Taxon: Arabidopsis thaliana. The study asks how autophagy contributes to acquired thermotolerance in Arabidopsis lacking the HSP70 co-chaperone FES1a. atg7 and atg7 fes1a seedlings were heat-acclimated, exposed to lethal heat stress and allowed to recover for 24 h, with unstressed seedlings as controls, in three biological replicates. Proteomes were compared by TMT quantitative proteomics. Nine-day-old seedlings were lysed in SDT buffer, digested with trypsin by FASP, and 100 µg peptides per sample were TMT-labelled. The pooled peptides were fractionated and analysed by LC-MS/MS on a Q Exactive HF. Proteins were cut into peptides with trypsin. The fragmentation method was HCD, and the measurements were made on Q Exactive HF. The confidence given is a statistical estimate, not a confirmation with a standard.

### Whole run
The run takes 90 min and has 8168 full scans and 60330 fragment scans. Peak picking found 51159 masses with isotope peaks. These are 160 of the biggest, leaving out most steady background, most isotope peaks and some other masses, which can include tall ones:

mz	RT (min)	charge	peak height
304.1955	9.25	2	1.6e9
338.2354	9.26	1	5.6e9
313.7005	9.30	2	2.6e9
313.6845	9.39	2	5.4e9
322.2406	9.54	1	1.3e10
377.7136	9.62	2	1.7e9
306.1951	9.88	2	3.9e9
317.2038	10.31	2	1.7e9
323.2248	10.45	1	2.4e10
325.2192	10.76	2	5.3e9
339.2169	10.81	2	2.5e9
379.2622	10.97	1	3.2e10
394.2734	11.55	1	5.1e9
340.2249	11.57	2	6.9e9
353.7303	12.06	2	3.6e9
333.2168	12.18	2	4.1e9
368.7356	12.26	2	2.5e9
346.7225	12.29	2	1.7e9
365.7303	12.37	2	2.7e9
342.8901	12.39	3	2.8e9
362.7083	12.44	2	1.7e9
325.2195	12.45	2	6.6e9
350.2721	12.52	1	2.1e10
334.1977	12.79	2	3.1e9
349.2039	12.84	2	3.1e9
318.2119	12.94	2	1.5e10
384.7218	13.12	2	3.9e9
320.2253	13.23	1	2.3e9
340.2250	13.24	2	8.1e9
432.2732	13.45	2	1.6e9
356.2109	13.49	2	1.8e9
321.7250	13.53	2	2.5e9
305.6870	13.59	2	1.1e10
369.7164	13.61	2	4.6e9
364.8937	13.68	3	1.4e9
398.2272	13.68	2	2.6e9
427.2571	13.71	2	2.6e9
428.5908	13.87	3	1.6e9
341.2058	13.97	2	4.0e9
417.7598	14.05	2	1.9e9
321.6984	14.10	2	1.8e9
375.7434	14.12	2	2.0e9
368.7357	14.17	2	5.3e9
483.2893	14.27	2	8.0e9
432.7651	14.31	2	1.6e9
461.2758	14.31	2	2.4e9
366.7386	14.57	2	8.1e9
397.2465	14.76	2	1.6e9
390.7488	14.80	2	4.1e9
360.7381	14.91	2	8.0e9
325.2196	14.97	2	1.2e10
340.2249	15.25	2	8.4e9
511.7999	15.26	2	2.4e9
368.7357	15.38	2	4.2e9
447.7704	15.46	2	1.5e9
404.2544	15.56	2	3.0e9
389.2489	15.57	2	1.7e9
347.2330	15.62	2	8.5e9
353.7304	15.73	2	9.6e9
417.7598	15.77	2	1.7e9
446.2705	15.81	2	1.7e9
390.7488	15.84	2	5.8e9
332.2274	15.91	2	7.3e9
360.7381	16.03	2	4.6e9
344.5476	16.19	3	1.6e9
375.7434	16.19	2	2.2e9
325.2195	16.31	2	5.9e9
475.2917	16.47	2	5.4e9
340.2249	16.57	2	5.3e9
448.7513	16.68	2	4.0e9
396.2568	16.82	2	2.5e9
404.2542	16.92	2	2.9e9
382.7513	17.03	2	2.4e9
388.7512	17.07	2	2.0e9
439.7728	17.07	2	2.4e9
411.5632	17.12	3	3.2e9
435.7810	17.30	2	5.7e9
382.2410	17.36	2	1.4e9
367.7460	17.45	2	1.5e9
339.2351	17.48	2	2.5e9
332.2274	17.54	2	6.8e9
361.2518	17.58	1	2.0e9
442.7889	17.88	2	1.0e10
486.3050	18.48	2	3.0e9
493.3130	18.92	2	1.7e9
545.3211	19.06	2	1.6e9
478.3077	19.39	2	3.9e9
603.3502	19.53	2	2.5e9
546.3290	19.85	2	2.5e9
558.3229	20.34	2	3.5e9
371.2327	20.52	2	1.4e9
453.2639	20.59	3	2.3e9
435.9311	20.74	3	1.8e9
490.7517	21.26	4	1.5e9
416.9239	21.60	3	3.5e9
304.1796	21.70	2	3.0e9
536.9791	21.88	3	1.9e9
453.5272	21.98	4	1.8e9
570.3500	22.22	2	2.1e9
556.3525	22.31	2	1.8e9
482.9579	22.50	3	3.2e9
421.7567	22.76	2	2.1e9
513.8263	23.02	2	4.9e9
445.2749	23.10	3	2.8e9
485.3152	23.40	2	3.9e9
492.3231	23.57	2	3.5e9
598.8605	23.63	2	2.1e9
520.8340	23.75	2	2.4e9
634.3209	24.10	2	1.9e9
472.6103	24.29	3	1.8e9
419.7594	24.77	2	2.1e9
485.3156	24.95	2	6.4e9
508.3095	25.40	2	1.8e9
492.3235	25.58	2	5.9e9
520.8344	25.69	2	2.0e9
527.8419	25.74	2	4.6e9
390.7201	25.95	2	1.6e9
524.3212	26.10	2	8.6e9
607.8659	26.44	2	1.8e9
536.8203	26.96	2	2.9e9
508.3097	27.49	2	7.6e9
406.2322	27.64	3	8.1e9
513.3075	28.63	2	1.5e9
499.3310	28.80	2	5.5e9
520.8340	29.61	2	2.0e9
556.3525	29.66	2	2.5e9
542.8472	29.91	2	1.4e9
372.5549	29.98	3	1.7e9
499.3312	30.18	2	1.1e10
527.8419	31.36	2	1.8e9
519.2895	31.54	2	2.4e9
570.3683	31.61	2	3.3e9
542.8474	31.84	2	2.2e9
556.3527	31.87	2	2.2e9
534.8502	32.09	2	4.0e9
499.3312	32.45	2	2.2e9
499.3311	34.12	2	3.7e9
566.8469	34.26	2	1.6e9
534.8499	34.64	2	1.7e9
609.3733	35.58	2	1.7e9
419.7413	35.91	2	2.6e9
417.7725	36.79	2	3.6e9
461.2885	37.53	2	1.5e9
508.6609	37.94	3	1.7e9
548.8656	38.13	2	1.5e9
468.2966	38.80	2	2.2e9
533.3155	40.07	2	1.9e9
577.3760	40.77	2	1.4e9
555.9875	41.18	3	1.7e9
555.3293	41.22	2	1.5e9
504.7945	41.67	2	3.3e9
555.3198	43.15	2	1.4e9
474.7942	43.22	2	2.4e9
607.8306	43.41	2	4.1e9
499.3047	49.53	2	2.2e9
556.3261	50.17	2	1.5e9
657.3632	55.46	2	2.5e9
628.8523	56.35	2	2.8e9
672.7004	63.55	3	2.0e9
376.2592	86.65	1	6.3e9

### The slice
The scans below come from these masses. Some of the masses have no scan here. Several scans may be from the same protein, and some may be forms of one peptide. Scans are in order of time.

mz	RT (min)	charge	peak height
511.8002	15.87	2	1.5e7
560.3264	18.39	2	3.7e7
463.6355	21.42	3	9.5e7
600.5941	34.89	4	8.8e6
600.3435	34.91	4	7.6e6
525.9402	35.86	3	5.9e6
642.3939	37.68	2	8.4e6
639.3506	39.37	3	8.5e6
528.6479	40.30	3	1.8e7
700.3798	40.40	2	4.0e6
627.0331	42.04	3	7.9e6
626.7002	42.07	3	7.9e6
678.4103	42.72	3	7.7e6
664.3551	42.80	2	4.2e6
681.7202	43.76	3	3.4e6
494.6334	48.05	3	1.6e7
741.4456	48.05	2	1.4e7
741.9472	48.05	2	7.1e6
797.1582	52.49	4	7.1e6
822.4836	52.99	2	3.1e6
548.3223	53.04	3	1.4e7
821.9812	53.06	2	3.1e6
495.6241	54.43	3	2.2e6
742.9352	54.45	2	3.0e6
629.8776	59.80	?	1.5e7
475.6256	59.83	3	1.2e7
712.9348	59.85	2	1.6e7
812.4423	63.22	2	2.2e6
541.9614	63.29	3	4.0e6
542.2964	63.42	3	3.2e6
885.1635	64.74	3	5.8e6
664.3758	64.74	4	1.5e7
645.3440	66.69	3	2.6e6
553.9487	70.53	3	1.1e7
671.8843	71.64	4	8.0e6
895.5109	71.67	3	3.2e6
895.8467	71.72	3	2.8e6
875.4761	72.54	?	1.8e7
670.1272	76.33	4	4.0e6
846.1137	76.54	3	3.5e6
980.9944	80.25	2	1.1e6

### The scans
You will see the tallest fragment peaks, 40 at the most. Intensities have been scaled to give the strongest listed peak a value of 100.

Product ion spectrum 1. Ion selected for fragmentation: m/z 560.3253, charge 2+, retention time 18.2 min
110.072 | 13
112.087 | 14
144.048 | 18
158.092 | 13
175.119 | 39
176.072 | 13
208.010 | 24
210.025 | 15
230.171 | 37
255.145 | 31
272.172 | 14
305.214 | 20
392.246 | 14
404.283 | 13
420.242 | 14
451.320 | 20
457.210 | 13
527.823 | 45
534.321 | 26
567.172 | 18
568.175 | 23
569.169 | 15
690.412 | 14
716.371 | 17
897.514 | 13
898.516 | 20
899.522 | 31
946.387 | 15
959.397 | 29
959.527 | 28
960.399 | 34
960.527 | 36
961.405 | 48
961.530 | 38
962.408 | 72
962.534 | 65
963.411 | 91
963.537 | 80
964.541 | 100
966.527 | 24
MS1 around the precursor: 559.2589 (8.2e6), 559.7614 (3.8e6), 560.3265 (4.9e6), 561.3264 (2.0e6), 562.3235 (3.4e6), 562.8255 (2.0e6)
Peptide: [TMTpro]-VSAQASPR
Estimated confidence: highly likely
Other candidates: none
Explained peaks: 112.09 = imm R-NH3; 158.09 = y1-NH3; 175.12 = y1; 255.15 = y2-NH3; 272.17 = y2; 305.21 = intact tag; 404.28 = b1; 690.41 = b4; 716.37 = y7

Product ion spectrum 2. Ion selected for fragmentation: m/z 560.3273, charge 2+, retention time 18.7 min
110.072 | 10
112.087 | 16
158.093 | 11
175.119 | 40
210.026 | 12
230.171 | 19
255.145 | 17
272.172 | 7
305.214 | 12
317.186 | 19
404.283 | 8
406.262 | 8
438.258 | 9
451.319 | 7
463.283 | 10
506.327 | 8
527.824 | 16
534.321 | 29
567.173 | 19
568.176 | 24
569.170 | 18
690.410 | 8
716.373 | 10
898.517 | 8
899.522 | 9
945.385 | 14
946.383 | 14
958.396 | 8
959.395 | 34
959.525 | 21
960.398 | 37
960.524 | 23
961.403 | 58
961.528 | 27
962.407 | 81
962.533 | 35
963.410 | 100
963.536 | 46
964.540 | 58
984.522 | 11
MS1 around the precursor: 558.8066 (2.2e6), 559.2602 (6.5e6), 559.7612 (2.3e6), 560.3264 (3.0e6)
The same precursor as scan 1. Recurring here: that scan's b1, b4, y1, y2 and y7.
Peptide: [TMTpro]-VSAQASPR
Estimated confidence: highly likely
Other candidates: none
Explained peaks: 112.09 = imm R-NH3; 158.09 = y1-NH3; 175.12 = y1; 255.15 = y2-NH3; 272.17 = y2; 305.21 = intact tag; 404.28 = b1; 690.41 = b4; 716.37 = y7

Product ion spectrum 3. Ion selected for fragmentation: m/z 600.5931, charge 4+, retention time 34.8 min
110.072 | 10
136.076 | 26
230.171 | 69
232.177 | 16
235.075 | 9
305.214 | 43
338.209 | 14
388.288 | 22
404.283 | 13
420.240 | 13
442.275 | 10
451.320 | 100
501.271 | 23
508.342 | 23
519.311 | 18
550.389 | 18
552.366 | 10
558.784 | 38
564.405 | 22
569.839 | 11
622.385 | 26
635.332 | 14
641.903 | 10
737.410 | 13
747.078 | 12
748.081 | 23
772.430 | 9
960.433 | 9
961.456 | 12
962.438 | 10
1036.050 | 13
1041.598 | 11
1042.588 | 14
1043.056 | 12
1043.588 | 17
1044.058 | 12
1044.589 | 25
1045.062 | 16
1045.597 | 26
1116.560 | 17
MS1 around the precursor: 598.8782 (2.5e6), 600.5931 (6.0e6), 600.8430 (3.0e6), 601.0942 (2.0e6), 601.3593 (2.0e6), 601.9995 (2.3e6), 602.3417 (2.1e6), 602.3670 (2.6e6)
Peptide: [TMTpro]-VDRNPDDIK[TMTpro]DNGK[TMTpro] isolated at M+1
Estimated confidence: almost certain
Other candidates: none
Explained peaks: 305.21 = intact tag; 338.21 = b3^2; 404.28 = b1; 451.32 = y1; 501.27 = b6^2; 508.34 = y2; 519.31 = b2; 558.78 = b7^2; 622.39 = y3; 641.90 = y6^2; 737.41 = y4; 772.43 = b4-NH3; 1116.56 = b7

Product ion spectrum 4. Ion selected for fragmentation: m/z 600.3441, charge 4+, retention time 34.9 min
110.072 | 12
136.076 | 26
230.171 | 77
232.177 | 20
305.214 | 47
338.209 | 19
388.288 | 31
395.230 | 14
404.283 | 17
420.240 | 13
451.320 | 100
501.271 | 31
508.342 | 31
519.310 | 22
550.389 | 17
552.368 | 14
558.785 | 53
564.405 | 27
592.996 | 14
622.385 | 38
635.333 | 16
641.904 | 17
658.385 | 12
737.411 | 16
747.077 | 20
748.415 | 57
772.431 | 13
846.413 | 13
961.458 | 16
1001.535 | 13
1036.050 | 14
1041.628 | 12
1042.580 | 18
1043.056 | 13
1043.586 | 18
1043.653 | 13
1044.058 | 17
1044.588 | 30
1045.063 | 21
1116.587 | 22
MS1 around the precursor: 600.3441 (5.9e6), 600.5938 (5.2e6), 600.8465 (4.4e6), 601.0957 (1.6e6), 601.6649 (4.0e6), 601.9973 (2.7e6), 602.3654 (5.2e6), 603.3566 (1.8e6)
Peptide: [TMTpro]-VDRNPDDIK[TMTpro]DNGK[TMTpro]
Estimated confidence: almost certain
Other candidates: none
Explained peaks: 305.21 = intact tag; 338.21 = b3^2; 395.23 = b4^2; 404.28 = b1; 451.32 = y1; 501.27 = b6^2; 508.34 = y2; 519.31 = b2; 558.79 = b7^2; 593.00 = b10^3; 622.39 = y3; 641.90 = y6^2; 658.39 = b3-NH3; 737.41 = y4; 748.42 = y8-NH3^2; 772.43 = b4-NH3; 1001.54 = b6

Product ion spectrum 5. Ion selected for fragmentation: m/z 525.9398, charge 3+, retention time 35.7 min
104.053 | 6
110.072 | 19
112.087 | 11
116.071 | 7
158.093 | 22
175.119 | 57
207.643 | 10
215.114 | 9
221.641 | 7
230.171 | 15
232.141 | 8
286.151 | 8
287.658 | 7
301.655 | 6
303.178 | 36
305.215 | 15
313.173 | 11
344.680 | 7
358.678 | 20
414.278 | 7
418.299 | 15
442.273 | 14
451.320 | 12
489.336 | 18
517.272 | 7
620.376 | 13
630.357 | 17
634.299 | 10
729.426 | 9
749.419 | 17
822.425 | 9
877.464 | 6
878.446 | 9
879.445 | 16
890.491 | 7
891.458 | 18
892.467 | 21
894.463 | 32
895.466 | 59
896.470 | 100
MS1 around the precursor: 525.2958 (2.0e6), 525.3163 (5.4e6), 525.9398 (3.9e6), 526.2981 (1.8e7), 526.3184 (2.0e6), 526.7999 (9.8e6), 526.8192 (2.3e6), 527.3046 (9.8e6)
Peptide: [TMTpro]-HC[Carbamidomethyl]NMVLENVR
Estimated confidence: almost certain
Other candidates: none
Explained peaks: 104.05 = imm M; 110.07 = imm H; 112.09 = imm R-NH3; 158.09 = y1-NH3; 175.12 = y1; 221.64 = b1^2; 301.66 = b2^2; 305.22 = intact tag; 358.68 = b3^2; 414.28 = a1; 442.27 = b1; 517.27 = y4; 630.36 = y5; 729.43 = y6
Probably mixed in: [TMTpro]-LAMEAGR (2+), giving 232.14 = y2; 303.18 = y3; 489.34 = b2; 620.38 = b3; 634.30 = y6; 749.42 = b4

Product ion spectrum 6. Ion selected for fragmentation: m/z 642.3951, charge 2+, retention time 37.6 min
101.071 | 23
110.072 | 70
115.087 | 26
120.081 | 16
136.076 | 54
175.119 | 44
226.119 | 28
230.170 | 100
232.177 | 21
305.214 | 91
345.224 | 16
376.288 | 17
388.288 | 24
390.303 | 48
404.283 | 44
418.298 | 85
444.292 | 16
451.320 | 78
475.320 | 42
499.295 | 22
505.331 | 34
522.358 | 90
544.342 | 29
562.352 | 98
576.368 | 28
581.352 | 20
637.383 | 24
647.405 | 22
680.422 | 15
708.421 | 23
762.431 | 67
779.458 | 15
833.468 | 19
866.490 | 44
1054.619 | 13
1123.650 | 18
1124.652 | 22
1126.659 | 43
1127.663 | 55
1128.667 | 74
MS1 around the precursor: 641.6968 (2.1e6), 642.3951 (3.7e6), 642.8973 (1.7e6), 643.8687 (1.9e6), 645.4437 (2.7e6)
Peptide: [TMTpro]-ISAADAK[TMTpro]
Estimated confidence: almost certain
Other candidates: none
Explained peaks: 305.21 = intact tag; 390.30 = a1; 418.30 = b1; 451.32 = y1; 505.33 = b2; 522.36 = y2; 576.37 = b3; 637.38 = y3; 647.41 = b4; 708.42 = y4; 762.43 = b5; 779.46 = y5; 833.47 = b6; 866.49 = y6

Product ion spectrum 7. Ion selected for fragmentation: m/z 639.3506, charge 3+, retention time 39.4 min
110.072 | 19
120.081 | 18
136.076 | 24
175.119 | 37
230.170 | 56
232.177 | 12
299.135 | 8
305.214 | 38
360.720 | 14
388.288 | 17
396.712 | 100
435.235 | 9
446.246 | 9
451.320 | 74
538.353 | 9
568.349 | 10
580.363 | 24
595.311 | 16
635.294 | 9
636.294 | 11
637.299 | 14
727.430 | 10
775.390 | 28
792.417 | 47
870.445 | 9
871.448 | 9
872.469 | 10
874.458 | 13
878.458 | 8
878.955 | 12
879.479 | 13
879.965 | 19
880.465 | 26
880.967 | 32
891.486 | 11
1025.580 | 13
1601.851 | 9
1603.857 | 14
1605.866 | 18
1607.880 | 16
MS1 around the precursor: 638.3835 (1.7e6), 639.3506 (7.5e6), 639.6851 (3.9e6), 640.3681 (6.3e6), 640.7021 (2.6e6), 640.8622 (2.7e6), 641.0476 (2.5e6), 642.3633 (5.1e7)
Peptide: [TMTpro]-SREDVPSNFEK[TMTpro]
Estimated confidence: almost certain
Other candidates: none
Explained peaks: 120.08 = imm F; 299.14 = PSN internal; 305.21 = intact tag; 396.71 = b4^2; 446.25 = b5^2; 451.32 = y1; 580.36 = y2; 595.31 = b8^2; 727.43 = y3; 775.39 = b4-NH3; 792.42 = b4; 874.46 = b5-NH3; 891.49 = b5

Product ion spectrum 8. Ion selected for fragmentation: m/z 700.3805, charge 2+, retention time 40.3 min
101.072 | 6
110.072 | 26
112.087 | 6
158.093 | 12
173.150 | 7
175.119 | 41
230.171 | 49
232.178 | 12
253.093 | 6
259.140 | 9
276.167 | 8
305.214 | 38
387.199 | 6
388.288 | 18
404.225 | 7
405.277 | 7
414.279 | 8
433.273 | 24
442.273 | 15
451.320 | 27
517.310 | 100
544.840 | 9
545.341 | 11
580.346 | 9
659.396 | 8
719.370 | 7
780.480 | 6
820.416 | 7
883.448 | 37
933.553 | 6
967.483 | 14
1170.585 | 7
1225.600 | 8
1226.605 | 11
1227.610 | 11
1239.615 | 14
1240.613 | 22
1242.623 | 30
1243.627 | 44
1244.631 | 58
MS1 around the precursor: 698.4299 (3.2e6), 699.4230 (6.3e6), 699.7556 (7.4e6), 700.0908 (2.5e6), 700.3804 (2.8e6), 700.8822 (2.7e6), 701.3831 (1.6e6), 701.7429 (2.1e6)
Peptide: [TMTpro]-QFTSDIQTR
Estimated confidence: almost certain
Other candidates: none
Explained peaks: 101.07 = imm Q; 112.09 = imm R-NH3; 158.09 = y1-NH3; 175.12 = y1; 259.14 = y2-NH3; 276.17 = y2; 305.21 = intact tag; 387.20 = y3-NH3; 404.23 = y3; 405.28 = a1; 433.27 = b1; 517.31 = y4; 580.35 = b2; 719.37 = y6; 820.42 = y7; 883.45 = b5; 967.48 = y8

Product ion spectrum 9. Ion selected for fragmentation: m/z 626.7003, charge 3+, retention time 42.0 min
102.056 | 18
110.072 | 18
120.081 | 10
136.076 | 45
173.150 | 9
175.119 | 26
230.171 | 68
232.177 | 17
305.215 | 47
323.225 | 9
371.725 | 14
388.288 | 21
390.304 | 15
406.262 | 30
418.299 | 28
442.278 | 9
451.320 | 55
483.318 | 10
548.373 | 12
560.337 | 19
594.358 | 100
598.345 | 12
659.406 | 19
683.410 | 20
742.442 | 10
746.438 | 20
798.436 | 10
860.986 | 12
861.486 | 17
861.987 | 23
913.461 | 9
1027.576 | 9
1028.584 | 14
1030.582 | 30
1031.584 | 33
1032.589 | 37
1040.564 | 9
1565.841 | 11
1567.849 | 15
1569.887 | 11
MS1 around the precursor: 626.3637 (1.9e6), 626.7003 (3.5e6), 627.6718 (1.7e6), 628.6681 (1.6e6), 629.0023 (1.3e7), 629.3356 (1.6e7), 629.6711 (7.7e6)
Peptide: [TMTpro]-LK[TMTpro]DDDTMK[TMTpro]
Estimated confidence: highly likely
Other candidates: none
Explained peaks: 305.22 = intact tag; 390.30 = a1; 418.30 = b1; 451.32 = y1; 483.32 = b3^2; 598.35 = b5^2; 683.41 = y3; 798.44 = y4; 913.46 = y5

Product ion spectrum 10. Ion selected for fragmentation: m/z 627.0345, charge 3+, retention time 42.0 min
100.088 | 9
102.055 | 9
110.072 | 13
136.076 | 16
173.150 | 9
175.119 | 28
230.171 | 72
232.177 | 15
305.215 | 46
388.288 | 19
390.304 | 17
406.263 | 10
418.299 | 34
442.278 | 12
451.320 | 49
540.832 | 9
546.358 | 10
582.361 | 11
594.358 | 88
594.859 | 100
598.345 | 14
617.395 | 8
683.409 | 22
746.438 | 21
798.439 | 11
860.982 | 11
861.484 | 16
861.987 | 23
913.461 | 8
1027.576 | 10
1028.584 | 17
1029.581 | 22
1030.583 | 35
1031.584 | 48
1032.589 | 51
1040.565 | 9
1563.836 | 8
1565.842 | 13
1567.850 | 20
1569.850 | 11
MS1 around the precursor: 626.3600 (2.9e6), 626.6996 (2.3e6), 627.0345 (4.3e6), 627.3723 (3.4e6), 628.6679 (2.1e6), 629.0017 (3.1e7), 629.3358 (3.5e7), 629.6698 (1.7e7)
Peptide: [TMTpro]-LK[TMTpro]DDDTMK[TMTpro] isolated at M+1
Estimated confidence: almost certain
Other candidates: none
Explained peaks: 305.22 = intact tag; 390.30 = a1; 418.30 = b1; 451.32 = y1; 540.83 = b4^2; 582.36 = y2; 598.35 = b5^2; 683.41 = y3; 798.44 = y4; 913.46 = y5

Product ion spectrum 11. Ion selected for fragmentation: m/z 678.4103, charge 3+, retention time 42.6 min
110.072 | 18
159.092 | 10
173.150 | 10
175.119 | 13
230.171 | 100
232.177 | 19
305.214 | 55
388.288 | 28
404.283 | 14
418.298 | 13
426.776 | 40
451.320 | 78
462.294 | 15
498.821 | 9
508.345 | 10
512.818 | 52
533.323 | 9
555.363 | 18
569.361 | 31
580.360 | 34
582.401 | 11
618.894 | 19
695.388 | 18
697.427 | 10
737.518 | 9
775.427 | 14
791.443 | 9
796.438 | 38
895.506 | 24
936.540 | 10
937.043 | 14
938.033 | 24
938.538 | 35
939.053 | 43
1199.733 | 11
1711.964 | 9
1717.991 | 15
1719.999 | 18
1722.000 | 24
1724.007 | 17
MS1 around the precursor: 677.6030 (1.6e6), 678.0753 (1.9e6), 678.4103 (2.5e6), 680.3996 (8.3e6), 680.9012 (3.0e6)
Peptide: [TMTpro]-K[TMTpro]DATIVTDEK[TMTpro] isolated at M+1
Estimated confidence: almost certain
Other candidates: none
Explained peaks: 305.21 = intact tag; 426.78 = b2^2; 451.32 = y1; 462.29 = b3^2; 512.82 = b4^2; 569.36 = b5^2; 580.36 = y2; 618.89 = b6^2; 695.39 = y3; 737.52 = b1; 796.44 = y4; 895.51 = y5

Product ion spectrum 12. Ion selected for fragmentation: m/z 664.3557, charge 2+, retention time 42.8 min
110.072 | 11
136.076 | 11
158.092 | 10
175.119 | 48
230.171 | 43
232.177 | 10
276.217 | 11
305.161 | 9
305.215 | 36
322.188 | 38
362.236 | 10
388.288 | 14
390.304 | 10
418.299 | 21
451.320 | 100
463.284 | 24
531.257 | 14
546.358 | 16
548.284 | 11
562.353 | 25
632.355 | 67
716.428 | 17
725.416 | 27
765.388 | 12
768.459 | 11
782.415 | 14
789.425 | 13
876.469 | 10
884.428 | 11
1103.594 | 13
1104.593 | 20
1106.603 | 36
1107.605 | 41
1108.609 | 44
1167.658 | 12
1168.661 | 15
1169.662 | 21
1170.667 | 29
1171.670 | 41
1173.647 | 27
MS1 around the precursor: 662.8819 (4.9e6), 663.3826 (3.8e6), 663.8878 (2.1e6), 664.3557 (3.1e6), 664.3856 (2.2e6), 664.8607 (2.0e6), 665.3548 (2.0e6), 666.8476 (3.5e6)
Peptide: [TMTpro]-M[Oxidation]SLQPEFR
Estimated confidence: almost certain
Other candidates: none
Explained peaks: 158.09 = y1-NH3; 175.12 = y1; 305.16 = y2-NH3; 305.22 = intact tag; 322.19 = y2; 531.26 = y4-NH3; 548.28 = y4; 632.36 = precursor-CH4SO^2; 716.43 = b4-CH4SO; 789.43 = y6

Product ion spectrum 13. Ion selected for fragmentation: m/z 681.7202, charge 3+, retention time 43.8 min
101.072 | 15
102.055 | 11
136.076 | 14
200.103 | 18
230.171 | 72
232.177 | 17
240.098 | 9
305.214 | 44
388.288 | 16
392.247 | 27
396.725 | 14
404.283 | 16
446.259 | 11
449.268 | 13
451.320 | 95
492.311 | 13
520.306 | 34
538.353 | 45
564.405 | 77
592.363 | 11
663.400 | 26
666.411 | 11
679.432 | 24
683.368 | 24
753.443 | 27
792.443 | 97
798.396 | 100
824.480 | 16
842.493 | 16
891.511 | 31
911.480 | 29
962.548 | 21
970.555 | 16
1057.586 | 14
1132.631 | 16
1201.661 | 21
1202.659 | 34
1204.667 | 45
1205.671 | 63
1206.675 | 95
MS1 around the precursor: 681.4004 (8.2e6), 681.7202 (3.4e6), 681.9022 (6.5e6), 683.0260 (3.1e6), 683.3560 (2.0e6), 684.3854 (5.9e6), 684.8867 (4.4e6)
Peptide: [TMTpro]-VTSAEVAQQASQSK[TMTpro] isolated at M+1
Estimated confidence: almost certain
Other candidates: none
Explained peaks: 101.07 = imm Q; 102.06 = imm E; 305.21 = intact tag; 404.28 = b1; 451.32 = y1; 538.35 = y2; 592.36 = b3; 663.40 = b4; 666.41 = y3; 753.44 = y4; 792.44 = b5; 824.48 = y5; 891.51 = b6; 962.55 = b7

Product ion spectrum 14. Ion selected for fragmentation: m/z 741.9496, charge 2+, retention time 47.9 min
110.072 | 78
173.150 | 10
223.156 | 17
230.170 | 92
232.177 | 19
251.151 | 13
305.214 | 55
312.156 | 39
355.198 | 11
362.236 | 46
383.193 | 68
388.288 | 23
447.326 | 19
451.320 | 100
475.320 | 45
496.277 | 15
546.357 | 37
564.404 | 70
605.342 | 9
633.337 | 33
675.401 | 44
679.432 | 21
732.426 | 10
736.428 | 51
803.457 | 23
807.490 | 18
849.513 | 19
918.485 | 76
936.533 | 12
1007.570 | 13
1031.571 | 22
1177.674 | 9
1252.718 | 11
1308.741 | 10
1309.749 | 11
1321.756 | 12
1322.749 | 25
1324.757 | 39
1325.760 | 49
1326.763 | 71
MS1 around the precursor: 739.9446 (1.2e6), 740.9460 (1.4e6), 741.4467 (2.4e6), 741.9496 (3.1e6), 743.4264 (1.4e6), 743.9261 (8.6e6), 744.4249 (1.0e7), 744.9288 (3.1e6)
Peptide: [TMTpro]-GLAEQDLK[TMTpro] isolated at M+1
Estimated confidence: almost certain
Other candidates: none
Explained peaks: 305.21 = intact tag; 362.24 = b1; 447.33 = a2; 451.32 = y1; 475.32 = b2; 546.36 = b3; 564.40 = y2; 675.40 = b4; 679.43 = y3; 803.46 = b5; 807.49 = y4; 918.49 = b6; 936.53 = y5; 1007.57 = y6; 1031.57 = b7

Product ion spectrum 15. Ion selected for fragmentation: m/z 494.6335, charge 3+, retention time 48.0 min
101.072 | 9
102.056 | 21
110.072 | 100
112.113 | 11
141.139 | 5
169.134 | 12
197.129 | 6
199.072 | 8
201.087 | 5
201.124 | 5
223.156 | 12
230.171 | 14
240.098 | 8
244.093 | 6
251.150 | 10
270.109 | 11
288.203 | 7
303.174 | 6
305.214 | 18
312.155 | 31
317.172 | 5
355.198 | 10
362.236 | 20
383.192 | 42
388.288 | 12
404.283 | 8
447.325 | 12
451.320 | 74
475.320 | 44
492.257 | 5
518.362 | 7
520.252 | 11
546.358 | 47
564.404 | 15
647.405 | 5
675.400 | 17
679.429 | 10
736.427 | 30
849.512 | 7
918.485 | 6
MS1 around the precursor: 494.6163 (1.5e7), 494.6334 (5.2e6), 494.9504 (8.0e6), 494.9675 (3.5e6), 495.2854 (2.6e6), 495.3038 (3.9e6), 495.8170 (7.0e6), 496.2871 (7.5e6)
Peptide: [TMTpro]-GLAEQDLK[TMTpro]
Estimated confidence: almost certain
Other candidates: none
Explained peaks: 101.07 = imm Q; 102.06 = imm E; 305.21 = intact tag; 362.24 = b1; 447.33 = a2; 451.32 = y1; 475.32 = b2; 518.36 = a3; 546.36 = b3; 564.40 = y2; 647.41 = a4; 675.40 = b4; 679.43 = y3; 918.49 = b6

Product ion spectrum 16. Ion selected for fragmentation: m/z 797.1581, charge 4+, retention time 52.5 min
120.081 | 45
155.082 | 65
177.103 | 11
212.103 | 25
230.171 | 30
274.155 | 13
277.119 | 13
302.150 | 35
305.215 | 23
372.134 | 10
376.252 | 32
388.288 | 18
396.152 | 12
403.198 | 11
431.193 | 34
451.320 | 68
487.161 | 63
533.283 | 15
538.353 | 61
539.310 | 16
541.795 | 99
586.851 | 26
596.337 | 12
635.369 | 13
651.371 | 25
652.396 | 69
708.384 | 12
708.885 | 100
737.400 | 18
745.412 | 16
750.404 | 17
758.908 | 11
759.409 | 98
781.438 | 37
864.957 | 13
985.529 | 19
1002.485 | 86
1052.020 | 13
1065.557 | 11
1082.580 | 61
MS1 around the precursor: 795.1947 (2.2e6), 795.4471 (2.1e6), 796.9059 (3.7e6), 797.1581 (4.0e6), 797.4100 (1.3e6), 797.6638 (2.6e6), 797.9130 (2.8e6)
Peptide: [TMTpro]-AYGSGK[TMTpro]EDTPNC[Carbamidomethyl]DVPGFENSK[TMTpro] isolated at M+1
Estimated confidence: almost certain
Other candidates: none
Explained peaks: 120.08 = imm F; 155.08 = PG internal; 212.10 = PN internal; 277.12 = FE internal; 302.15 = PGF internal; 305.22 = intact tag; 372.13 = PNC[Carbamidomethyl] internal; 376.25 = b1; 431.19 = PGFE internal; 451.32 = y1; 487.16 = PNC[Carbamidomethyl]D internal; 533.28 = y7-NH3^2; 538.35 = y2; 539.31 = b2; 541.80 = y7^2; 586.85 = b6^2; 596.34 = b3; 635.37 = y3-NH3; 651.37 = b7^2; 652.40 = y3; 708.89 = b8^2; 750.40 = b9-H2O^2; 759.41 = b9^2; 781.44 = y4; 864.96 = b11^2; 985.53 = y6; 1002.49 = b13^2; 1052.02 = b14^2; 1065.56 = y7-NH3; 1082.58 = y7

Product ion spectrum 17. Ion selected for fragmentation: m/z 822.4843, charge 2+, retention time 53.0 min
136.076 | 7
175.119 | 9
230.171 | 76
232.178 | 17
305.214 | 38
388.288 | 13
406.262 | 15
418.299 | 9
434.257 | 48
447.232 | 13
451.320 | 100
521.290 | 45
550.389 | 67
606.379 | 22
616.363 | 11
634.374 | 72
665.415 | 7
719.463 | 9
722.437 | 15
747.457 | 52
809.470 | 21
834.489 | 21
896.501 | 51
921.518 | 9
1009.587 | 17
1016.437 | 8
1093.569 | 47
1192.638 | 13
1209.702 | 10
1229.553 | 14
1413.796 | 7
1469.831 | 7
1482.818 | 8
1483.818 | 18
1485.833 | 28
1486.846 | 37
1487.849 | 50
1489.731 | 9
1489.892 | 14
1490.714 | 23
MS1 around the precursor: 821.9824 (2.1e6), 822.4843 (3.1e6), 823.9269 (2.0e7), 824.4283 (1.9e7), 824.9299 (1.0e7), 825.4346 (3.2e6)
Peptide: [TMTpro]-ESLISSGDVK[TMTpro] isolated at M+1
Estimated confidence: almost certain
Other candidates: none
Explained peaks: 305.21 = intact tag; 406.26 = a1; 434.26 = b1; 451.32 = y1; 521.29 = b2; 550.39 = y2; 606.38 = a3; 616.36 = b3-H2O; 634.37 = b3; 665.42 = y3; 719.46 = a4; 722.44 = y4; 747.46 = b4; 809.47 = y5; 834.49 = b5; 896.50 = y6; 921.52 = b6; 1009.59 = y7; 1093.57 = b8; 1192.64 = b9; 1209.70 = y9

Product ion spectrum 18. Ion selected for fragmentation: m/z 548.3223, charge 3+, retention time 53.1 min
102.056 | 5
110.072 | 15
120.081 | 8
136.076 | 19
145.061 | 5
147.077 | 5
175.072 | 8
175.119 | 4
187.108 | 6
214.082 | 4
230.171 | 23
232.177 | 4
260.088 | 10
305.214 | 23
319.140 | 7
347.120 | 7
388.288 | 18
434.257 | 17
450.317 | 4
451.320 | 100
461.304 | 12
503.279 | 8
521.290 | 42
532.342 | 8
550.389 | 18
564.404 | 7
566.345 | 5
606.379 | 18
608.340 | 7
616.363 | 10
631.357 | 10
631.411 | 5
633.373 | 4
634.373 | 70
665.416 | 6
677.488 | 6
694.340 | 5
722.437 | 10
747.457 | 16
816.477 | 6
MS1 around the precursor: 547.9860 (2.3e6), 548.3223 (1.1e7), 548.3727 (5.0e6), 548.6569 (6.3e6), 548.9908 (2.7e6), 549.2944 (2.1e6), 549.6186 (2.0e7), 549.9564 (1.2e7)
Peptide: [TMTpro]-ESLISSGDVK[TMTpro]
Estimated confidence: almost certain
Other candidates: none
Explained peaks: 102.06 = imm E; 145.06 = SG internal; 147.08 = SS-CO internal; 175.07 = SS internal; 260.09 = SGD internal; 305.21 = intact tag; 347.12 = SSGD internal; 434.26 = b1; 451.32 = y1; 503.28 = b2-H2O; 521.29 = b2; 550.39 = y2; 606.38 = a3; 616.36 = b3-H2O; 634.37 = b3; 665.42 = y3; 722.44 = y4; 747.46 = b4; 816.48 = b5-H2O

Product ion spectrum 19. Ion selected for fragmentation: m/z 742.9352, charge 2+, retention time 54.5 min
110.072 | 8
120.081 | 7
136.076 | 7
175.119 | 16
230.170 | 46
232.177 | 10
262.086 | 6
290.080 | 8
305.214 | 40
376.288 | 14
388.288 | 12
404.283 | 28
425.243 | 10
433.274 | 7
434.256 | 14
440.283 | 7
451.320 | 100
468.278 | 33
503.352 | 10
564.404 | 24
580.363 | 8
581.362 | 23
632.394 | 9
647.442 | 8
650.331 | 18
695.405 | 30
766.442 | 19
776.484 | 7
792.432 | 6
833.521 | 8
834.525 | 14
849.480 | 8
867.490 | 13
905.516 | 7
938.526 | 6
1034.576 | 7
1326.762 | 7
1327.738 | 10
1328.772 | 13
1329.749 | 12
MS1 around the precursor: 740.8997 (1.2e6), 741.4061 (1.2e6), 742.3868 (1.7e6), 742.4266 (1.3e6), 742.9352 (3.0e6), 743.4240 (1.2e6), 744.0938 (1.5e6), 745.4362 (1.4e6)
Peptide: [TMTpro]-VVEC[Carbamidomethyl]LEK[TMTpro]
Estimated confidence: almost certain
Other candidates: none
Explained peaks: 305.21 = intact tag; 376.29 = a1; 404.28 = b1; 451.32 = y1; 503.35 = b2; 580.36 = y2; 632.39 = b3; 792.43 = b4; 905.52 = b5

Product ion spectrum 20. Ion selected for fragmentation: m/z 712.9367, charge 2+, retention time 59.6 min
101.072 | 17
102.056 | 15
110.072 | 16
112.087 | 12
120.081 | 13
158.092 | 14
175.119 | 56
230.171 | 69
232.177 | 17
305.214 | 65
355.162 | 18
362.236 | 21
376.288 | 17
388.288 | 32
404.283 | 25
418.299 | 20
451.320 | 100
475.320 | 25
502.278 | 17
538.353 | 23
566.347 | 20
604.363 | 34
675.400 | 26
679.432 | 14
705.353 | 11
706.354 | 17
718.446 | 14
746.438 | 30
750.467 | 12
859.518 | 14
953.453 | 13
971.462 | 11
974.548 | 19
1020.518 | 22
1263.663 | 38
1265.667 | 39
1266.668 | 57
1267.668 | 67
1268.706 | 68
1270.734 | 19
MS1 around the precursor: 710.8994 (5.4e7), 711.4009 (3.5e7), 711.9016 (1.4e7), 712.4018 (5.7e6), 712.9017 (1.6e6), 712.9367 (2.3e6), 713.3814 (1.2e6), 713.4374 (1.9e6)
Peptide: [TMTpro]-GLEAALDK[TMTpro]
Estimated confidence: almost certain
Other candidates: none
Explained peaks: 102.06 = imm E; 305.21 = intact tag; 362.24 = b1; 451.32 = y1; 475.32 = b2; 566.35 = y2; 604.36 = b3; 675.40 = b4; 679.43 = y3; 718.45 = a5; 746.44 = b5; 750.47 = y4; 859.52 = b6; 974.55 = b7

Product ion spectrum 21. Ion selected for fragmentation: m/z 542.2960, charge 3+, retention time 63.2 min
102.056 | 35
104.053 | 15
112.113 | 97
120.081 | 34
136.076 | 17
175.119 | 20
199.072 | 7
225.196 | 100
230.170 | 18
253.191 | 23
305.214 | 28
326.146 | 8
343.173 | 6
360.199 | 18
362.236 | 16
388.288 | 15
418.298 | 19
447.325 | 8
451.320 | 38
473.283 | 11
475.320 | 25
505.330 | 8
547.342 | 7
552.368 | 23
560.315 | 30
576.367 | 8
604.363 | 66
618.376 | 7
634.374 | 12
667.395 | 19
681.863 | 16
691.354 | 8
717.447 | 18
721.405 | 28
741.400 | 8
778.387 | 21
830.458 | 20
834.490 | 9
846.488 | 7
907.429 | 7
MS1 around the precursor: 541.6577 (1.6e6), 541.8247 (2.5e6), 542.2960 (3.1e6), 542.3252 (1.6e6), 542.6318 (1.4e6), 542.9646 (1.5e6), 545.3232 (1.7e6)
Peptide: [TMTpro]-GIELESMSIGQR isolated at M+1
Estimated confidence: almost certain
Other candidates: none
Explained peaks: 102.06 = imm E; 104.05 = imm M; 175.12 = y1; 305.21 = intact tag; 343.17 = y3-NH3; 360.20 = y3; 362.24 = b1; 447.33 = a2; 473.28 = y4; 475.32 = b2; 560.32 = y5; 576.37 = a3; 604.36 = b3; 691.35 = y6; 717.45 = b4; 778.39 = y7; 846.49 = b5; 907.43 = y8

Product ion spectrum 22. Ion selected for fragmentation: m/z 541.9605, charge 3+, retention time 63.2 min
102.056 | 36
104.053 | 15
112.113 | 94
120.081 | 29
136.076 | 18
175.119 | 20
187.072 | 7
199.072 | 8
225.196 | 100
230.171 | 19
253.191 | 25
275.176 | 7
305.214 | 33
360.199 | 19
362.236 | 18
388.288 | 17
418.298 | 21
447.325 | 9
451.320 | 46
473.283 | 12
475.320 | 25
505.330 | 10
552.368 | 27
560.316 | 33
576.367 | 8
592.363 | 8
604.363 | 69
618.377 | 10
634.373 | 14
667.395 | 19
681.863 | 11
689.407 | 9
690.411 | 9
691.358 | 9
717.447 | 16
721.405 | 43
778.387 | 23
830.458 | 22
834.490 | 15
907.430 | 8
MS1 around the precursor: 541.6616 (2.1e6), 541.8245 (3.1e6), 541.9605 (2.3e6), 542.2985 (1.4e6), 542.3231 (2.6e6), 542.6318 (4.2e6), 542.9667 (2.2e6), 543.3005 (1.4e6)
Peptide: [TMTpro]-GIELESMSIGQR
Estimated confidence: almost certain
Other candidates: none
Explained peaks: 102.06 = imm E; 104.05 = imm M; 175.12 = y1; 305.21 = intact tag; 360.20 = y3; 362.24 = b1; 447.33 = a2; 473.28 = y4; 475.32 = b2; 560.32 = y5; 576.37 = a3; 604.36 = b3; 691.36 = y6; 717.45 = b4; 778.39 = y7; 907.43 = y8

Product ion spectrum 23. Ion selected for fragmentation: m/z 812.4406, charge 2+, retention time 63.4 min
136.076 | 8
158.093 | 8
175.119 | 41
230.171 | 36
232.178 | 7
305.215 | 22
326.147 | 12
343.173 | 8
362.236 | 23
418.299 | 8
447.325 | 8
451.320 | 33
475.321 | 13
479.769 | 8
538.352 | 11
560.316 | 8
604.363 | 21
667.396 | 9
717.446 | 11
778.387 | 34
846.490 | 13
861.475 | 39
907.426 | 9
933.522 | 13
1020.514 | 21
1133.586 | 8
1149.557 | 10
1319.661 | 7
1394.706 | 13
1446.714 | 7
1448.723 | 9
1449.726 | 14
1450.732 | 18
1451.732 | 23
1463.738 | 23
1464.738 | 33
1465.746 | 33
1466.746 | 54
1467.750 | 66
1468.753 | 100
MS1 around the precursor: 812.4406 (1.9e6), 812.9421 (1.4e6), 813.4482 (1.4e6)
Same neutral mass as scan 22, in a different charge state and at about the same time. Recurring here: scan 22's b1, b2, b3, b4, y1, y5, y7 and y8.
Peptide: [TMTpro]-GIELESMSIGQR
Estimated confidence: almost certain
Other candidates: none
Explained peaks: 158.09 = y1-NH3; 175.12 = y1; 305.22 = intact tag; 343.17 = y3-NH3; 362.24 = b1; 447.33 = a2; 475.32 = b2; 560.32 = y5; 604.36 = b3; 717.45 = b4; 778.39 = y7; 846.49 = b5; 907.43 = y8; 933.52 = b6; 1020.51 = y9; 1133.59 = b8-H2O; 1149.56 = y10

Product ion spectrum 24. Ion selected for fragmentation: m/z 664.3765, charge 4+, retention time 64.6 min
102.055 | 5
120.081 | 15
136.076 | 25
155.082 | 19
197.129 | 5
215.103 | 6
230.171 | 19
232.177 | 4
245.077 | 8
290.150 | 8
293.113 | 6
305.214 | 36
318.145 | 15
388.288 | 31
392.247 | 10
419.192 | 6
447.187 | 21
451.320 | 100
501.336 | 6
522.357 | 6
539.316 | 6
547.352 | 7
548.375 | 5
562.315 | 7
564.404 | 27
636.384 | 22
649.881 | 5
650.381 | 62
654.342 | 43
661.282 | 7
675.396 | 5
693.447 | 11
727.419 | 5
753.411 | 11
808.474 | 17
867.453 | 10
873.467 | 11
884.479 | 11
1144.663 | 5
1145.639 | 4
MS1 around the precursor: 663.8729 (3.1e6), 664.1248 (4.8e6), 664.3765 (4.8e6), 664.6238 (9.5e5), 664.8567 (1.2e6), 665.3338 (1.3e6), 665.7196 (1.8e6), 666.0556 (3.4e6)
Peptide: [TMTpro]-SFDVNK[TMTpro]PGYEVDEIK[TMTpro] isolated at M+2
Estimated confidence: almost certain
Other candidates: none
Explained peaks: 102.06 = imm E; 120.08 = imm F; 136.08 = imm Y; 155.08 = PG internal; 215.10 = DV internal; 245.08 = DE internal; 293.11 = YE internal; 305.21 = intact tag; 318.15 = PGY internal; 392.25 = b1; 447.19 = PGYE internal; 451.32 = y1; 539.32 = b2; 547.35 = NK[TMTpro] internal; 564.40 = y2; 650.38 = b6^2; 654.34 = b3; 661.28 = PGYEVD internal; 693.45 = y3; 727.42 = b8^2; 753.41 = b4; 808.47 = y4; 867.45 = b5; 873.47 = b10^2

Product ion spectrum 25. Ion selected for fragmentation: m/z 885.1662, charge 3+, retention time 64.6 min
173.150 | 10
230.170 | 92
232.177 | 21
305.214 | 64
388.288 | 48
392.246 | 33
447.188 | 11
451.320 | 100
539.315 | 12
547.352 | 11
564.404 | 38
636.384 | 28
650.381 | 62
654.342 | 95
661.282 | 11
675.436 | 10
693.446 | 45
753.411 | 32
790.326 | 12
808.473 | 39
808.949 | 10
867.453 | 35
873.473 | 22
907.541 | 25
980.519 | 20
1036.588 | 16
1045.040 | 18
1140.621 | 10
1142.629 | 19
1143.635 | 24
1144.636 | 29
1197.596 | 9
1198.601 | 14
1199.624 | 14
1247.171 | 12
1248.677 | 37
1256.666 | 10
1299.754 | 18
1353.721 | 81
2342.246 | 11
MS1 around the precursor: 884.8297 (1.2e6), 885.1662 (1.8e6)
Peptide: [TMTpro]-SFDVNK[TMTpro]PGYEVDEIK[TMTpro] isolated at M+1
Estimated confidence: almost certain
Other candidates: none
Explained peaks: 305.21 = intact tag; 392.25 = b1; 447.19 = PGYE internal; 451.32 = y1; 539.32 = b2; 547.35 = NK[TMTpro] internal; 564.40 = y2; 650.38 = b6^2; 654.34 = b3; 661.28 = PGYEVD internal; 675.44 = y3-H2O; 693.45 = y3; 753.41 = b4; 808.47 = y4; 808.95 = b9^2; 867.45 = b5; 873.47 = b10^2; 907.54 = y5; 980.52 = b12^2; 1036.59 = y6; 1045.04 = b13^2; 1256.67 = y8; 1299.75 = b6; 1353.72 = y9

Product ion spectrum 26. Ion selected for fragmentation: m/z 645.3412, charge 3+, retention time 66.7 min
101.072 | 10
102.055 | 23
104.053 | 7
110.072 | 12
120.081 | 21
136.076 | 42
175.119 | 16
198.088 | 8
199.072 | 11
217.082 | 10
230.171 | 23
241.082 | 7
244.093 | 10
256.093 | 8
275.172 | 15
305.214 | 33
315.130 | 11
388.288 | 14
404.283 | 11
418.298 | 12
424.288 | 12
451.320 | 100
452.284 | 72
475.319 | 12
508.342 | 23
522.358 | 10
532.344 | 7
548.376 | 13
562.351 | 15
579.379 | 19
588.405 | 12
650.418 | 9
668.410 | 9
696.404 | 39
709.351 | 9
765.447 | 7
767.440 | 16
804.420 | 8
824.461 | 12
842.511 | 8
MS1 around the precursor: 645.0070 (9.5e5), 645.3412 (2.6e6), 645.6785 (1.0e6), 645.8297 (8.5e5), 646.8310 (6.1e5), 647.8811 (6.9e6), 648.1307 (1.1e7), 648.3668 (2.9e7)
Peptide: [TMTpro]-FPFAGSEEDAQK[TMTpro]
Estimated confidence: almost certain
Other candidates: none
Explained peaks: 101.07 = imm Q; 102.06 = imm E; 120.08 = imm F; 199.07 = SE-H2O internal; 217.08 = SE internal; 305.21 = intact tag; 315.13 = DAQ internal; 424.29 = a1; 451.32 = y1; 452.28 = b1; 562.35 = y2-NH3; 579.38 = y2; 650.42 = y3; 668.41 = a3; 696.40 = b3; 765.45 = y4; 767.44 = b4; 824.46 = b5

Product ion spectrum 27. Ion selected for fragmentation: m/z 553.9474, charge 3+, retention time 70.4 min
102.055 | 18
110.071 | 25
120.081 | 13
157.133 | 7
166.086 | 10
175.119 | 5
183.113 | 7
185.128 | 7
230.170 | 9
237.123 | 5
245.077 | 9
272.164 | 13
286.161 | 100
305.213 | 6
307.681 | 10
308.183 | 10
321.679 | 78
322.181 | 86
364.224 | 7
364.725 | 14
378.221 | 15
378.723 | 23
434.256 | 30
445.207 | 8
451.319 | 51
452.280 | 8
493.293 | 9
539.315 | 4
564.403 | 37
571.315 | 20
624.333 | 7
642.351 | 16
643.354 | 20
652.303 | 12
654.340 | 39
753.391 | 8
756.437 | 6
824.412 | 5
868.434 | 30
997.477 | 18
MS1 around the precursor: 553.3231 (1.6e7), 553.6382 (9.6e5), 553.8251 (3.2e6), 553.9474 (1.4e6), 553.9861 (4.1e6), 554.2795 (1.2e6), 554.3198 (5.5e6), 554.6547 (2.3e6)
Peptide: [TMTpro]-STMEAAISEFNR
Estimated confidence: highly likely
Other candidates: none
Explained peaks: 102.06 = imm E; 120.08 = imm F; 175.12 = y1; 305.21 = intact tag; 493.29 = b2; 624.33 = b3; 652.30 = y5; 824.41 = b5

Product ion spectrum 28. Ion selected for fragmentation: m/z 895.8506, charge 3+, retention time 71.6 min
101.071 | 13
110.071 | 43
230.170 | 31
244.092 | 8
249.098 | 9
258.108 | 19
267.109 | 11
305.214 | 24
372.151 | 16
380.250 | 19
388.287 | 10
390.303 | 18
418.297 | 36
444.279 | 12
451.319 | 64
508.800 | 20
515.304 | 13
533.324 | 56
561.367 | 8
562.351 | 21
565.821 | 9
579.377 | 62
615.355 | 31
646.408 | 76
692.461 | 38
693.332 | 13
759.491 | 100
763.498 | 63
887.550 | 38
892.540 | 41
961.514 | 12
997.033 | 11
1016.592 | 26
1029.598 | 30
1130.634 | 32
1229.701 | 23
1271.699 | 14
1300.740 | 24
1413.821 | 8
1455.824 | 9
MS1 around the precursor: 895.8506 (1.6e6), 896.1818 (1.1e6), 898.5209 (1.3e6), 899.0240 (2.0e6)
Peptide: [TMTpro]-IDLIQENVAINQHEAIQK[TMTpro] isolated at M+1
Estimated confidence: almost certain
Other candidates: none
Explained peaks: 101.07 = imm Q; 110.07 = imm H; 244.09 = EN internal; 249.10 = HE-H2O internal; 258.11 = QE internal; 267.11 = HE internal; 305.21 = intact tag; 372.15 = QEN internal; 390.30 = a1; 418.30 = b1; 451.32 = y1; 515.30 = y6^2; 533.32 = b2; 561.37 = y2-H2O; 562.35 = y2-NH3; 579.38 = y2; 646.41 = b3; 692.46 = y3; 759.49 = b4; 763.50 = y4; 887.55 = b5; 892.54 = y5; 961.51 = b14^2; 997.03 = b15^2; 1016.59 = b6; 1029.60 = y6; 1130.63 = b7; 1229.70 = b8; 1271.70 = y8; 1300.74 = b9; 1413.82 = b10; 1455.82 = y10

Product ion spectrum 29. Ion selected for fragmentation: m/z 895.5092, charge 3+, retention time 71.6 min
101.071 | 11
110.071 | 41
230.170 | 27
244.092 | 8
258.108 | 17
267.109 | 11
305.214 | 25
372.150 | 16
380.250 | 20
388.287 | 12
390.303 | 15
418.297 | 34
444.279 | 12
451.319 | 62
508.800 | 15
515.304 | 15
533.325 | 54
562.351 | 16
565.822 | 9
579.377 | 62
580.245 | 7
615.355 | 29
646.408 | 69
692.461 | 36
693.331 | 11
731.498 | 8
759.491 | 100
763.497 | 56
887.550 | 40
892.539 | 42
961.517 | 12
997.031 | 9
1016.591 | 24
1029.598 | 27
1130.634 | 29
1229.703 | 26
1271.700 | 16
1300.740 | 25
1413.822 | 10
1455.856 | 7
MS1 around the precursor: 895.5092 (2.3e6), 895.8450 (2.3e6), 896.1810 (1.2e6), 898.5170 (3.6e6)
Peptide: [TMTpro]-IDLIQENVAINQHEAIQK[TMTpro]
Estimated confidence: almost certain
Other candidates: none
Explained peaks: 101.07 = imm Q; 110.07 = imm H; 244.09 = EN internal; 258.11 = QE internal; 267.11 = HE internal; 305.21 = intact tag; 372.15 = QEN internal; 390.30 = a1; 418.30 = b1; 451.32 = y1; 515.30 = y6^2; 533.33 = b2; 562.35 = y2-NH3; 579.38 = y2; 646.41 = b3; 692.46 = y3; 731.50 = a4; 759.49 = b4; 763.50 = y4; 887.55 = b5; 892.54 = y5; 961.52 = b14^2; 997.03 = b15^2; 1016.59 = b6; 1029.60 = y6; 1130.63 = b7; 1229.70 = b8; 1271.70 = y8; 1300.74 = b9; 1413.82 = b10

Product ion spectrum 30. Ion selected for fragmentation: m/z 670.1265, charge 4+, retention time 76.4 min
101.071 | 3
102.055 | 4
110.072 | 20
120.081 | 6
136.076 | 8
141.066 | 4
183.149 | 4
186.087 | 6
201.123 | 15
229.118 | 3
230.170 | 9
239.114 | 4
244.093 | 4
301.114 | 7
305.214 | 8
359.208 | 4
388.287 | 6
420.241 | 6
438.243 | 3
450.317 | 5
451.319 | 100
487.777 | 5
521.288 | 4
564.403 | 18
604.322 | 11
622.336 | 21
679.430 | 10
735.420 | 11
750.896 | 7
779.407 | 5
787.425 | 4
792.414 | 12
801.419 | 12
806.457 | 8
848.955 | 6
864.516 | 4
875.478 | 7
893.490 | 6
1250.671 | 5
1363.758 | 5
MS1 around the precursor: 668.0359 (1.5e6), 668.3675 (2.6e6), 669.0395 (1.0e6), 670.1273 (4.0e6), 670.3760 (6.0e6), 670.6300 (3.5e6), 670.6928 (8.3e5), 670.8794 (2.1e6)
Peptide: [TMTpro]-DTTLASVEELHTLVGGADIK[TMTpro]
Estimated confidence: almost certain
Other candidates: none
Explained peaks: 102.06 = imm E; 110.07 = imm H; 186.09 = GGA internal; 201.12 = VE-CO internal; 229.12 = VE internal; 239.11 = HT internal; 244.09 = GAD internal; 301.11 = GGAD internal; 305.21 = intact tag; 420.24 = b1; 451.32 = y1; 521.29 = b2; 564.40 = y2; 604.32 = b3-H2O; 622.34 = b3; 679.43 = y3; 735.42 = b4; 750.90 = b11^2; 792.41 = b12-H2O^2; 801.42 = b12^2; 806.46 = b5; 848.96 = b13-H2O^2; 864.52 = y6; 875.48 = b6-H2O; 893.49 = b6

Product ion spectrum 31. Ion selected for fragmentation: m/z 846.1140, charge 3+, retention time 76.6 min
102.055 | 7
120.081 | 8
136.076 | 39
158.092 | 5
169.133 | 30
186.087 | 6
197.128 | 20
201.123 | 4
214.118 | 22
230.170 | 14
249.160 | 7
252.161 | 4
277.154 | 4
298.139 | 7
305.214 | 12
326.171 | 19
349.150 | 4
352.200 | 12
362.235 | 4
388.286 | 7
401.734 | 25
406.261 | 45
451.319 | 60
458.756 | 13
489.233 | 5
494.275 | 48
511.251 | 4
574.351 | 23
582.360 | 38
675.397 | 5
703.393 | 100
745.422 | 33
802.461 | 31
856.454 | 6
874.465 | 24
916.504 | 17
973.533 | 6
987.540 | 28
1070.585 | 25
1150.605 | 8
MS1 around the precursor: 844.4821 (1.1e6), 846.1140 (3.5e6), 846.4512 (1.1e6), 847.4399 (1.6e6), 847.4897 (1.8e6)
Peptide: [TMTpro]-TPAEVNAYLSDPVEYMK[TMTpro] isolated at M+1
Estimated confidence: almost certain
Other candidates: none
Explained peaks: 102.06 = imm E; 136.08 = imm Y; 158.09 = NA-CO internal; 169.13 = PV-CO internal; 186.09 = NA internal; 197.13 = PV internal; 201.12 = LS internal; 214.12 = VN internal; 249.16 = YL-CO internal; 277.15 = YL internal; 298.14 = PAE internal; 305.21 = intact tag; 326.17 = PVE internal; 349.15 = NAY internal; 406.26 = b1; 451.32 = y1; 489.23 = PVEY internal; 511.25 = PAEVN internal; 574.35 = b3; 582.36 = y2; 675.40 = a4; 703.39 = b4; 745.42 = y3; 802.46 = b5; 856.45 = y4-H2O; 874.47 = y4; 916.50 = b6; 973.53 = y5; 987.54 = b7; 1070.59 = y6; 1150.61 = b8

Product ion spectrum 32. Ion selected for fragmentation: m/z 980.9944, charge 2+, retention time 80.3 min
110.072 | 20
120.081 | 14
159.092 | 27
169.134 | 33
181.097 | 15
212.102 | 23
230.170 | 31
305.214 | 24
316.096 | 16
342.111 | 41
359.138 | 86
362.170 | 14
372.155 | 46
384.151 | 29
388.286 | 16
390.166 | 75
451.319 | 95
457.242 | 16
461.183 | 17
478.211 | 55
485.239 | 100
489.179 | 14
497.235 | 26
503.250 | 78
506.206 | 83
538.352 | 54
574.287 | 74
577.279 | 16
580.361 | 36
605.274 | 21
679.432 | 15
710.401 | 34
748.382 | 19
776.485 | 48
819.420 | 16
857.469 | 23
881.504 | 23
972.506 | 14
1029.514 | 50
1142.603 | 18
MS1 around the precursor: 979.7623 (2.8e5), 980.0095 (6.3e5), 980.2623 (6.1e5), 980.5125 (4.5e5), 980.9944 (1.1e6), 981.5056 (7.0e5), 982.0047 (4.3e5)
Peptide: no confident match

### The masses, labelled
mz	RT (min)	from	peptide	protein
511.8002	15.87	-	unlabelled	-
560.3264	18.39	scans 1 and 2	[TMTpro]-VSAQASPR	BIG5
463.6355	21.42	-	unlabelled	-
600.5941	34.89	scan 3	[TMTpro]-VDRNPDDIK[TMTpro]DNGK[TMTpro] isolated at M+1	BIG5
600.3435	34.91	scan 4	[TMTpro]-VDRNPDDIK[TMTpro]DNGK[TMTpro]	BIG5
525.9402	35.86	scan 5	[TMTpro]-HC[Carbamidomethyl]NMVLENVR	snRNP core protein D2 (A0A5S9XN75)
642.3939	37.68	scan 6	[TMTpro]-ISAADAK[TMTpro]	BIG5
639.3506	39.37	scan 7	[TMTpro]-SREDVPSNFEK[TMTpro]	BIG5
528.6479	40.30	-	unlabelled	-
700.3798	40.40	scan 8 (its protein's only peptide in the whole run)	[TMTpro]-QFTSDIQTR	non-specific serine/threonine protein kinase (A0A654FCV0) (rests on one peptide)
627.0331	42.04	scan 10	[TMTpro]-LK[TMTpro]DDDTMK[TMTpro] isolated at M+1	BIG5
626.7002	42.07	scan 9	[TMTpro]-LK[TMTpro]DDDTMK[TMTpro]	BIG5
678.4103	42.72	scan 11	[TMTpro]-K[TMTpro]DATIVTDEK[TMTpro] isolated at M+1	UBA2
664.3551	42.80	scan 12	[TMTpro]-M[Oxidation]SLQPEFR	UBA2
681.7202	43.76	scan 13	[TMTpro]-VTSAEVAQQASQSK[TMTpro] isolated at M+1	BIG5
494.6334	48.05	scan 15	[TMTpro]-GLAEQDLK[TMTpro]	protein-synthesizing GTPase (A0A384KBB6)
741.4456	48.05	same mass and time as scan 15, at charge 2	[TMTpro]-GLAEQDLK[TMTpro]	protein-synthesizing GTPase (A0A384KBB6)
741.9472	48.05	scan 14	[TMTpro]-GLAEQDLK[TMTpro] isolated at M+1	protein-synthesizing GTPase (A0A384KBB6)
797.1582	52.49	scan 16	[TMTpro]-AYGSGK[TMTpro]EDTPNC[Carbamidomethyl]DVPGFENSK[TMTpro] isolated at M+1	protein-synthesizing GTPase (A0A384KBB6)
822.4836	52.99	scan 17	[TMTpro]-ESLISSGDVK[TMTpro] isolated at M+1	BIG5
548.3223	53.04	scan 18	[TMTpro]-ESLISSGDVK[TMTpro]	BIG5
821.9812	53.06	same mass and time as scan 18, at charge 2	[TMTpro]-ESLISSGDVK[TMTpro]	BIG5
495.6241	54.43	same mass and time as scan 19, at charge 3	[TMTpro]-VVEC[Carbamidomethyl]LEK[TMTpro]	UBA2
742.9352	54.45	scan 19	[TMTpro]-VVEC[Carbamidomethyl]LEK[TMTpro]	UBA2
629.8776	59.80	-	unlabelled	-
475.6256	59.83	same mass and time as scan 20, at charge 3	[TMTpro]-GLEAALDK[TMTpro]	BIG5
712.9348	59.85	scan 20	[TMTpro]-GLEAALDK[TMTpro]	BIG5
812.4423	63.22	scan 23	[TMTpro]-GIELESMSIGQR	BIG5
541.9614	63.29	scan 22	[TMTpro]-GIELESMSIGQR	BIG5
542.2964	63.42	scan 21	[TMTpro]-GIELESMSIGQR isolated at M+1	BIG5
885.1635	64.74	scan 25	[TMTpro]-SFDVNK[TMTpro]PGYEVDEIK[TMTpro] isolated at M+1	protein-synthesizing GTPase (A0A384KBB6)
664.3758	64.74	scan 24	[TMTpro]-SFDVNK[TMTpro]PGYEVDEIK[TMTpro] isolated at M+2	protein-synthesizing GTPase (A0A384KBB6)
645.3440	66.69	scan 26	[TMTpro]-FPFAGSEEDAQK[TMTpro]	UBA2
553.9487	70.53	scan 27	[TMTpro]-STMEAAISEFNR	BIG5
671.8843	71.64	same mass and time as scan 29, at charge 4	[TMTpro]-IDLIQENVAINQHEAIQK[TMTpro]	protein-synthesizing GTPase (A0A384KBB6)
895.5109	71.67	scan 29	[TMTpro]-IDLIQENVAINQHEAIQK[TMTpro]	protein-synthesizing GTPase (A0A384KBB6)
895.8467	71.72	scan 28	[TMTpro]-IDLIQENVAINQHEAIQK[TMTpro] isolated at M+1	protein-synthesizing GTPase (A0A384KBB6)
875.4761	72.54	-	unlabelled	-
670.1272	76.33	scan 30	[TMTpro]-DTTLASVEELHTLVGGADIK[TMTpro]	BIG5
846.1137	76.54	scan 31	[TMTpro]-TPAEVNAYLSDPVEYMK[TMTpro] isolated at M+1	UBA2
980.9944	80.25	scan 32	unlabelled	-

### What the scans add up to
- Scans 1, 2, 3, 4, 6, 7, 9, 10, 13, 17, 18, 20, 21, 22, 23, 27 and 30: 11 peptides of Brefeldin A-inhibited guanine nucleotide-exchange protein 5 (BIG5, F4IXW2). These scans cover residues 71-84, 285-312, 325-336, 565-575, 581-592, 763-770, 797-803, 1295-1304 and 1421-1441 of its 1739 residues.
- Scans 11, 12, 19, 26 and 31: 5 peptides of Ubiquitin-activating enzyme E1 2 (UBA2, P92974). These scans cover residues 370-381, 680-696, 713-719, 828-837 and 864-871 of its 1077 residues.
- Scans 14, 15, 16, 24, 25, 28 and 29: 4 peptides of protein-synthesizing GTPase (At1g04170, A0A384KBB6). These scans cover residues 6-13, 96-116, 185-202 and 254-268 of its 465 residues.